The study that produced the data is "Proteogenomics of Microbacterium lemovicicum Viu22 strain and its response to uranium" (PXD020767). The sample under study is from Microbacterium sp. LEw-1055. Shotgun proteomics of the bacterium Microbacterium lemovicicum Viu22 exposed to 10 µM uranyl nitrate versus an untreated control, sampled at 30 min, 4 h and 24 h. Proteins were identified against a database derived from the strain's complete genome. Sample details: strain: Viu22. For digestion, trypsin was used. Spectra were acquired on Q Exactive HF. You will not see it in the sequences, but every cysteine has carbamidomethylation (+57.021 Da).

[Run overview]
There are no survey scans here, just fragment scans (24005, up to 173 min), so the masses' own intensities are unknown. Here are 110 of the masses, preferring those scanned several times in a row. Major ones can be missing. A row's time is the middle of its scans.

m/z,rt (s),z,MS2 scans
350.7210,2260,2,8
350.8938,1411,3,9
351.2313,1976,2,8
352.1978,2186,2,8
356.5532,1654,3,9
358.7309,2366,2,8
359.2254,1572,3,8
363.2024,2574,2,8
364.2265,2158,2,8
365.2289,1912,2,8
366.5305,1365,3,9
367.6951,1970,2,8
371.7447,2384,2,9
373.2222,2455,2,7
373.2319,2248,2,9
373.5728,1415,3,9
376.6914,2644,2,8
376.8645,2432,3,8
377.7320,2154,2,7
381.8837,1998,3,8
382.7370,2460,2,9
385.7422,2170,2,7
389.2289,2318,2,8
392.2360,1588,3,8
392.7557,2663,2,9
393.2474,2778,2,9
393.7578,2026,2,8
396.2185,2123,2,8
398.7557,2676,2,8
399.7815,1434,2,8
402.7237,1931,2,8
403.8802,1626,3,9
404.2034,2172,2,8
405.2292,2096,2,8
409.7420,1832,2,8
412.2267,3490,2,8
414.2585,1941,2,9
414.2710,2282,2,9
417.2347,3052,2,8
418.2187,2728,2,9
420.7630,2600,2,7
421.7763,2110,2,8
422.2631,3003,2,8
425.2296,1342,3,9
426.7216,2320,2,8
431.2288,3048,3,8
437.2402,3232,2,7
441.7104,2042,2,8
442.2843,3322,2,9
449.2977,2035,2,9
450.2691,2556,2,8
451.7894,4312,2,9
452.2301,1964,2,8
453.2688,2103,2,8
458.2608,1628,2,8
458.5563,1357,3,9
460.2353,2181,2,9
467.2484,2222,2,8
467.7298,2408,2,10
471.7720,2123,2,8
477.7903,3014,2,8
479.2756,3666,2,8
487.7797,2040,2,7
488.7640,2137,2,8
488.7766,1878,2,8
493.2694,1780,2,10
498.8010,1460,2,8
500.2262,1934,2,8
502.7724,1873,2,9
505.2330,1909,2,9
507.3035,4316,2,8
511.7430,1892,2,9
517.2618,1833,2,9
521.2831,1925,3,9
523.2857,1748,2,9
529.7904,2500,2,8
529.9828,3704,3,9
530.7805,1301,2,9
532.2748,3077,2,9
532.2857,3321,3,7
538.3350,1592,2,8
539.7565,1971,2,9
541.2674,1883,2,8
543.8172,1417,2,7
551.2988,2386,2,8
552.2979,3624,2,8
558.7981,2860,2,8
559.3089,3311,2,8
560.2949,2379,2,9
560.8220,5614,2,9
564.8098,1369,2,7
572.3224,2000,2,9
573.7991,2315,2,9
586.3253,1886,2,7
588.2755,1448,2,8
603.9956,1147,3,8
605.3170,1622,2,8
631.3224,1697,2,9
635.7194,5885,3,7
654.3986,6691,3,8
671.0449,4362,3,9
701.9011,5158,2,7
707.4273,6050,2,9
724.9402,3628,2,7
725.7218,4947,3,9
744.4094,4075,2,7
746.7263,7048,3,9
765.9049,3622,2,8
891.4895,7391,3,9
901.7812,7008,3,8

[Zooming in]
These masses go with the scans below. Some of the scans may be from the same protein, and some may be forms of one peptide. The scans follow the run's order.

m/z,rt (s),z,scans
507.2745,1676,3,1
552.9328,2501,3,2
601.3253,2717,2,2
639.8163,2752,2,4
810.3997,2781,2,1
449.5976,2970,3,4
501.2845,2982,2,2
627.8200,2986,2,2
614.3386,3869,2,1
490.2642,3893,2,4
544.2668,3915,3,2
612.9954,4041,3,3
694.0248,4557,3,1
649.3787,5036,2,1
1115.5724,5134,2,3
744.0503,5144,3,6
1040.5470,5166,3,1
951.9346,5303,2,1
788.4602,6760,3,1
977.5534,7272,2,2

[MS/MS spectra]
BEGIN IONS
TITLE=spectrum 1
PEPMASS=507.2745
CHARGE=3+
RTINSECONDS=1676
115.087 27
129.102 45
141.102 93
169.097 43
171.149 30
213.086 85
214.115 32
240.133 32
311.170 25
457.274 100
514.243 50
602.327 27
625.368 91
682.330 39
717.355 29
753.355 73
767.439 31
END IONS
Putative IDs:
* RMPEPAAAAPAPAAAK (very likely)
Ion assignments: y1-H2O 129.102; PAA internal 240.133; PAAA internal 311.170; y5 457.274; b4 514.243; y7 625.368; b6 682.330; y9 767.439

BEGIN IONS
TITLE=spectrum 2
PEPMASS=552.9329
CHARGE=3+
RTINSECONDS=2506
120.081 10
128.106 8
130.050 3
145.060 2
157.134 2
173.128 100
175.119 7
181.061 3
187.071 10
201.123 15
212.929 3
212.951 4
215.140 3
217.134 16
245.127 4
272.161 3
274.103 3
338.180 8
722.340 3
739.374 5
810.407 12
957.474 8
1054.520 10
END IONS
Putative IDs:
* SLESGEPFASGKEYR (near certain)
Ion assignments: F immonium 120.081; SG internal 145.060; a2 173.128; y1 175.119; GE internal 187.071; b2 201.123; PF-CO internal 217.134; PF internal 245.127; ESG internal 274.103; y2 338.180; y6-NH3 722.340; y6 739.374; y7 810.407; y8 957.474; y9 1054.520

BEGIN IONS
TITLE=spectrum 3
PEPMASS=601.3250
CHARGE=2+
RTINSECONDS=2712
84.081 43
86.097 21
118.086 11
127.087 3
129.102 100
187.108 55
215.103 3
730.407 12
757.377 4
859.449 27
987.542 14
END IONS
Putative IDs:
* DVKEVRDELV (very likely)
Ion assignments: K-NH3 immonium 84.081; L/I immonium 86.097; y1 118.086; a2 187.108; b2 215.103; y6 730.407; y7 859.449; y8 987.542

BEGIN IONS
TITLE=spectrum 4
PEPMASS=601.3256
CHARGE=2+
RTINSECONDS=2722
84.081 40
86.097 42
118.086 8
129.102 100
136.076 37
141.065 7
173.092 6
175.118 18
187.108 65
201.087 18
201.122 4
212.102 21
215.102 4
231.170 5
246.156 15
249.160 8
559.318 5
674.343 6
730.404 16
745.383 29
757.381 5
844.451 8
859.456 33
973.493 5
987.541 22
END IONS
The same precursor as scan 3 and at about the same time. Shared peaks include scan 3's b2, y1, y6, y7 and y8.
Putative IDs:
* DVKEVRDELV (near certain)
Ion assignments: K-NH3 immonium 84.081; L/I immonium 86.097; y1 118.086; a2 187.108; b2 215.102; y2 231.170; y6 730.404; y7 859.456; y8 987.541
Probably mixed in: GTAEVADELAAR [z=2] - y1 175.118; y2 246.156; y5 559.318; y6 674.343; y7 745.383; y8 844.451; y9 973.493

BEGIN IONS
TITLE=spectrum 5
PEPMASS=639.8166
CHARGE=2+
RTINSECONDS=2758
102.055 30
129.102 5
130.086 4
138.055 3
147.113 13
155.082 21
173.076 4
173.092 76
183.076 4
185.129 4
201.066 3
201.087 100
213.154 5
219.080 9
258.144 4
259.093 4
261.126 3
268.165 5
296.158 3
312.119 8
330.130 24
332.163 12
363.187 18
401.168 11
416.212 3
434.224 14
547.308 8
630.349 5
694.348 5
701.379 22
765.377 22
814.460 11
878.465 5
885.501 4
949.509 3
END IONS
Putative IDs:
* AEEAIAM[Oxidation]IASEK (near certain)
Ion assignments: E immonium 102.055; y1-H2O 129.102; y1-NH3 130.086; y1 147.113; a2 173.092; b2-H2O 183.076; AI internal 185.129; b2 201.087; AM[Oxidation] internal 219.080; y2-H2O 258.144; EE internal 259.093; M[Oxidation]I internal 261.126; b3-H2O 312.119; b3 330.130; IAM[Oxidation] internal 332.163; y3 363.187; b4 401.168; y4-H2O 416.212; y4 434.224; y5 547.308; y6-CH4SO 630.349; y6 694.348; y7-CH4SO 701.379; y7 765.377; y8 878.465; y9-CH4SO 885.501; y9 949.509

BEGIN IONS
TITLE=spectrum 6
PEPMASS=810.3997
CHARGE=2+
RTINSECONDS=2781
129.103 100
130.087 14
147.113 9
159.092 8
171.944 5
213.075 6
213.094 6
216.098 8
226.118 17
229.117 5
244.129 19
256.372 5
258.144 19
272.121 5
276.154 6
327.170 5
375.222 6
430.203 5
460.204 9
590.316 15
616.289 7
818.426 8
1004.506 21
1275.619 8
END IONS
Putative IDs:
* TDKDGVWIDSQVEK (near certain)
Ion assignments: y1-H2O 129.103; y1-NH3 130.087; y1 147.113; W immonium 159.092; SQ internal 216.098; ID internal 229.117; DK internal 244.129; y2-H2O 258.144; y2 276.154; b3-H2O 327.170; y3 375.222; b4 460.204; y5 590.316; b6 616.289; y7 818.426; y8 1004.506; y11 1275.619

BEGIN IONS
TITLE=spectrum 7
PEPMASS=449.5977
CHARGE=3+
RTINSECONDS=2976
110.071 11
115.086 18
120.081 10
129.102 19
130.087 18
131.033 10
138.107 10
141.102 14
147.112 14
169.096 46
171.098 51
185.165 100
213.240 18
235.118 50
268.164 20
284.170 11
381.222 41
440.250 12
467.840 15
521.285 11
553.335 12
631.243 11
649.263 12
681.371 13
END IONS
Putative IDs:
* LPAVTALAAGTPHK (very likely)
Ion assignments: H immonium 110.071; y1-H2O 129.102; y1-NH3 130.087; y1 147.112; PAV internal 268.164; y2 284.170; y3 381.222; PAVTA internal 440.250; y5-H2O 521.285; b6 553.335; y7 681.371

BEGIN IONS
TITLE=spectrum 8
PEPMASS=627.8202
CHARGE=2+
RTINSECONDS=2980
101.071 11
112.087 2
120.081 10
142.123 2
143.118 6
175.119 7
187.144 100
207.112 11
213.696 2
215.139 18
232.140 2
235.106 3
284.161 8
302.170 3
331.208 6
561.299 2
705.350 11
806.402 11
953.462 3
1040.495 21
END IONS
Putative IDs:
* TISFTGSTEVGR (near certain)
Ion assignments: R-NH3 immonium 112.087; F immonium 120.081; y1 175.119; a2 187.144; SF-CO internal 207.112; b2 215.139; y2 232.140; SF internal 235.106; b3-H2O 284.161; b3 302.170; y3 331.208; y5 561.299; y7 705.350; y8 806.402; y9 953.462; y10 1040.495

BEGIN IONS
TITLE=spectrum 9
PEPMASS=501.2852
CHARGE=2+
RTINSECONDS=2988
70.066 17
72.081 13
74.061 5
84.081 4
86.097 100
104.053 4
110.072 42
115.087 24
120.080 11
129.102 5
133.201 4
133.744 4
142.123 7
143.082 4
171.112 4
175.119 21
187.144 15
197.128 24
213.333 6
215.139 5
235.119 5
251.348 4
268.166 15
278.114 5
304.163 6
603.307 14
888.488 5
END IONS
Putative IDs:
* ITALGLEER (near certain)
Ion assignments: T immonium 74.061; L/I immonium 86.097; LG internal 171.112; y1 175.119; a2 187.144; b2-H2O 197.128; b2 215.139; b3-H2O 268.166; y2 304.163; y5 603.307; y8 888.488

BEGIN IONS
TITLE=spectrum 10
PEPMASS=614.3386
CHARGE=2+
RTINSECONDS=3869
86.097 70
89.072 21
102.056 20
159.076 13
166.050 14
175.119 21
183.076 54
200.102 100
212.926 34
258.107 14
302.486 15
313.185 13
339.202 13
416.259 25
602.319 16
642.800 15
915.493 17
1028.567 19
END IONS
Putative IDs:
* AQLAELADAAVR (very likely)
Ion assignments: L/I immonium 86.097; E immonium 102.056; y1 175.119; b2-NH3 183.076; b2 200.102; ADA internal 258.107; b3 313.185; y4 416.259; y6 602.319; y9 915.493; y10 1028.567

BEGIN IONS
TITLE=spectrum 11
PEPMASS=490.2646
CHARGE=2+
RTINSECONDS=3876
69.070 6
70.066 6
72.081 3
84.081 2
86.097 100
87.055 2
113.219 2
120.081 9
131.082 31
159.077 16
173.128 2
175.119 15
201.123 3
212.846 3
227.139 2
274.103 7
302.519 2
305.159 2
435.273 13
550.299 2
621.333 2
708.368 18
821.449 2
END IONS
Putative IDs:
* SAISADLFR (near certain)
Ion assignments: L/I immonium 86.097; F immonium 120.081; a2 131.082; b2 159.077; IS-CO internal 173.128; y1 175.119; IS internal 201.123; SAD internal 274.103; y2-NH3 305.159; y3 435.273; y4 550.299; y5 621.333; y6 708.368; y7 821.449

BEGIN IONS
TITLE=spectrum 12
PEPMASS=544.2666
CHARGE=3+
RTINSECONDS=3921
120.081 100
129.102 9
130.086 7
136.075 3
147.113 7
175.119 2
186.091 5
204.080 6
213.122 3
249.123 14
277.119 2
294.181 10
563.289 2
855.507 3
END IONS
Putative IDs:
* FENGPHDLAAGDIFK (toss-up)
Ion assignments: F immonium 120.081; y1-H2O 129.102; y1-NH3 130.086; y1 147.113; a2 249.123; b2 277.119; y2 294.181

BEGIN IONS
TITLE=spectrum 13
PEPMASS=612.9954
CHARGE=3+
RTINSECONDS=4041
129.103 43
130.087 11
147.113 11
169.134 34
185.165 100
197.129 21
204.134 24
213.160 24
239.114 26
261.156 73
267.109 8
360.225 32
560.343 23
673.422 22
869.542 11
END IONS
Putative IDs:
* IVDDTHEGTPVLSLVGGK (very likely)
Ion assignments: y1-H2O 129.103; y1-NH3 130.087; y1 147.113; PV-CO internal 169.134; a2 185.165; PV internal 197.129; y2 204.134; b2 213.160; TH internal 239.114; y3 261.156; HE internal 267.109; y4 360.225; y6 560.343; y7 673.422; y9 869.542

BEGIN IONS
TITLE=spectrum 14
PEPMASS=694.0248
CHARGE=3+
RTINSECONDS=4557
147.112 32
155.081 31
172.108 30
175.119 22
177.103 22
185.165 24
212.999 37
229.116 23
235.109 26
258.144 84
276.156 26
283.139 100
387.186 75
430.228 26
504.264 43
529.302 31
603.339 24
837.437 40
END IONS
Putative IDs:
* ATKEVLGFDPGQSFVVEEK (very likely)
Ion assignments: y1 147.112; b2-H2O 155.081; SF internal 235.109; y2-H2O 258.144; y2 276.156; PGQ internal 283.139; y3-H2O 387.186; b4 430.228; y4 504.264; b5 529.302; y5 603.339; y7 837.437

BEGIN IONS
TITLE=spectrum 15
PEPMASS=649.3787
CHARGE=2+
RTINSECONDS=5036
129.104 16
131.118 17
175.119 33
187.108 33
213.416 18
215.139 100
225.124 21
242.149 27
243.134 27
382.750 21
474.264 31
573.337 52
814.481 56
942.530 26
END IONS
Putative IDs:
* EILQQIVEVAR (near certain)
Ion assignments: y1 175.119; a2 215.139; b2-H2O 225.124; LQ internal 242.149; b2 243.134; y4 474.264; y5 573.337; y7 814.481; y8 942.530

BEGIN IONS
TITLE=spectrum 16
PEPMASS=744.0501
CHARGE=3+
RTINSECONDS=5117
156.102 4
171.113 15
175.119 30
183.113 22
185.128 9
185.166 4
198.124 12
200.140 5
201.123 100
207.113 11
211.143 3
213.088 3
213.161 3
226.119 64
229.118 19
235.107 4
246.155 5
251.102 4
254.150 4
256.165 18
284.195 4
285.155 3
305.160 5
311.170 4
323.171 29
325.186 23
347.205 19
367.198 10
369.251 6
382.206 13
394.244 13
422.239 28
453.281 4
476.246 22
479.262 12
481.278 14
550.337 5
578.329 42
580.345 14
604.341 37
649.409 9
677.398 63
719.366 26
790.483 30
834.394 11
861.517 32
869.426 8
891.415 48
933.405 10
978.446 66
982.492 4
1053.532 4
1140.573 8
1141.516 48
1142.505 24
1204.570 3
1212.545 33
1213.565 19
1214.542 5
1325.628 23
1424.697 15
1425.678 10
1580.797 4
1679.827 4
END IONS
Putative IDs:
* DLPPQVGVVLAYSGDDKETAR (near certain)
Ion assignments: y1 175.119; LA internal 185.128; VL-CO internal 185.166; PQ-CO internal 198.124; a2 201.123; AY-CO internal 207.113; LP internal 211.143; VL internal 213.161; PQ internal 226.119; b2 229.118; AY internal 235.107; y2 246.155; YS internal 251.102; VGV internal 256.165; VLA internal 284.195; QVG internal 285.155; PPQ internal 323.171; PQV internal 325.186; y3 347.205; GVVL internal 369.251; PQVG internal 382.206; PPQV internal 422.239; y4 476.246; PPQVG internal 479.262; PQVGV internal 481.278; PPQVGV internal 578.329; PQVGVV internal 580.345; y5 604.341; y6 719.366; y7 834.394; y8 891.415; y9 978.446; y10 1141.516; y11 1212.545; y12 1325.628; y13 1424.697; y15 1580.797

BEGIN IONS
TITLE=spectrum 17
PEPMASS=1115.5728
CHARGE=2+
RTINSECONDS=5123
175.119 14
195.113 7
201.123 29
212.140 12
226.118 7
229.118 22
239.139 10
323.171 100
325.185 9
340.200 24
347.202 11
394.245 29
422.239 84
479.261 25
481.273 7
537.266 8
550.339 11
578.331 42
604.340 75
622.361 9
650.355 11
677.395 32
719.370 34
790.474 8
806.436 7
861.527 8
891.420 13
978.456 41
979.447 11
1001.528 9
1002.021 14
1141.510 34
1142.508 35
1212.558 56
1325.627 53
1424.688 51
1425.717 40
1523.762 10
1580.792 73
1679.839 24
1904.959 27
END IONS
The same neutral mass as scan 16, at another charge and at about the same time. Recurring here: scan 16's y6, y8, y9, y10, y11, y12, y13 and y15.
Putative IDs:
* DLPPQVGVVLAYSGDDKETAR (near certain)
Ion assignments: y1 175.119; PP internal 195.113; a2 201.123; PQ internal 226.118; b2 229.118; PPQ internal 323.171; PQV internal 325.185; y3 347.202; PPQV internal 422.239; PPQVG internal 479.261; PQVGV internal 481.273; PPQVGV internal 578.331; y5 604.340; b6 650.355; y6 719.370; b8 806.436; y8 891.420; y9 978.456; y19(2+) 1001.528; y19(2+) iso1 1002.021; y10 1141.510; y10 iso1 1142.508; y11 1212.558; y12 1325.627; y13 1424.688; y14 1523.762; y15 1580.792; y16 1679.839; y18 1904.959

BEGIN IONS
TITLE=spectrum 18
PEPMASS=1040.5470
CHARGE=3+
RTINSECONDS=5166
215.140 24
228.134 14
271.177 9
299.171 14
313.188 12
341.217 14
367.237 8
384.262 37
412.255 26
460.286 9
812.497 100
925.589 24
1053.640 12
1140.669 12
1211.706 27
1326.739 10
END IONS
Putative IDs:
* LAAGVLGGGGGGRDDVAQGGGADASQLPAALTAIR (very likely)
Ion assignments: LT internal 215.140; AGV internal 228.134; y2-NH3 271.177; VAQ internal 299.171; b4 313.188; AGVL internal 341.217; a5 384.262; b5 412.255; y4 460.286; y8 812.497; y9 925.589; y10 1053.640; y11 1140.669; y12 1211.706; y13 1326.739

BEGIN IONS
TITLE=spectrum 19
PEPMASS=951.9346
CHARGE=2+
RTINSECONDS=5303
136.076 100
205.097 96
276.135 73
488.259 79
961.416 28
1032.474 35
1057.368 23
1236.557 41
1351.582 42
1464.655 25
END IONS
Putative IDs:
* FGAYLDGFADAATDAGGAGR (very likely)
Ion assignments: Y immonium 136.076; b2 205.097; b3 276.135; y6 488.259; y11 961.416; y12 1032.474; y14 1236.557; y15 1351.582; y16 1464.655

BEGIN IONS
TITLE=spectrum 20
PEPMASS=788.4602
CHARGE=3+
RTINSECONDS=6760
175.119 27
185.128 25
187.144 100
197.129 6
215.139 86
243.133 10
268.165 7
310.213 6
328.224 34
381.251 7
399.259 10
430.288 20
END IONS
Putative IDs:
* TLLALESSPTPVLGLVLNDVRR (toss-up)
Ion assignments: y1 175.119; LA internal 185.128; a2 187.144; b2-H2O 197.129; b2 215.139; LE internal 243.133; b3-H2O 310.213; b3 328.224; b4-H2O 381.251; b4 399.259; y3 430.288

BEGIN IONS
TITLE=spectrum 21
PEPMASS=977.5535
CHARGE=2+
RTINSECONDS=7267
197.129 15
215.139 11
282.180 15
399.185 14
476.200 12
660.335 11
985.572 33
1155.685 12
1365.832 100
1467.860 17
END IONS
Putative IDs:
* SDITATPLAVIVLAAGQGTR (toss-up)
Ion assignments: IT-H2O internal 197.129; IT internal 215.139; PLA internal 282.180; b4-H2O 399.185; y7 660.335; y10 985.572; y12 1155.685; y14 1365.832

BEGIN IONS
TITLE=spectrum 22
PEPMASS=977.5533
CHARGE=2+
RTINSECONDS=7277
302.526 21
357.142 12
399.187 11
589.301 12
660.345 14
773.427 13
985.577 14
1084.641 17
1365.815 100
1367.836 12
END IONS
Putative IDs:
* SDITATPLAVIVLAAGQGTR (very likely)
Ion assignments: b4-H2O 399.187; y6 589.301; y7 660.345; y8 773.427; y10 985.577; y11 1084.641; b14 1365.815

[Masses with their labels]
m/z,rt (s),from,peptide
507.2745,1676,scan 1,RMPEPAAAAPAPAAAK
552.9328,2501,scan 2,SLESGEPFASGKEYR
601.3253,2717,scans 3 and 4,DVKEVRDELV
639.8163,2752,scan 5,AEEAIAM[Oxidation]IASEK
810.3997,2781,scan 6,TDKDGVWIDSQVEK
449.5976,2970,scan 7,LPAVTALAAGTPHK
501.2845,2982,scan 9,ITALGLEER
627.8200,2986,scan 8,TISFTGSTEVGR
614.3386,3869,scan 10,AQLAELADAAVR
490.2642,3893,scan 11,SAISADLFR
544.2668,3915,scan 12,FENGPHDLAAGDIFK (uncertain)
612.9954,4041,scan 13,IVDDTHEGTPVLSLVGGK
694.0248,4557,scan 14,ATKEVLGFDPGQSFVVEEK
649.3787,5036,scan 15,EILQQIVEVAR
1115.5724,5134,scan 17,DLPPQVGVVLAYSGDDKETAR
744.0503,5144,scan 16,DLPPQVGVVLAYSGDDKETAR
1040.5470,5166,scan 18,LAAGVLGGGGGGRDDVAQGGGADASQLPAALTAIR
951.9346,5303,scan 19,FGAYLDGFADAATDAGGAGR
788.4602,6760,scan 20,TLLALESSPTPVLGLVLNDVRR (uncertain)
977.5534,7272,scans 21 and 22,SDITATPLAVIVLAAGQGTR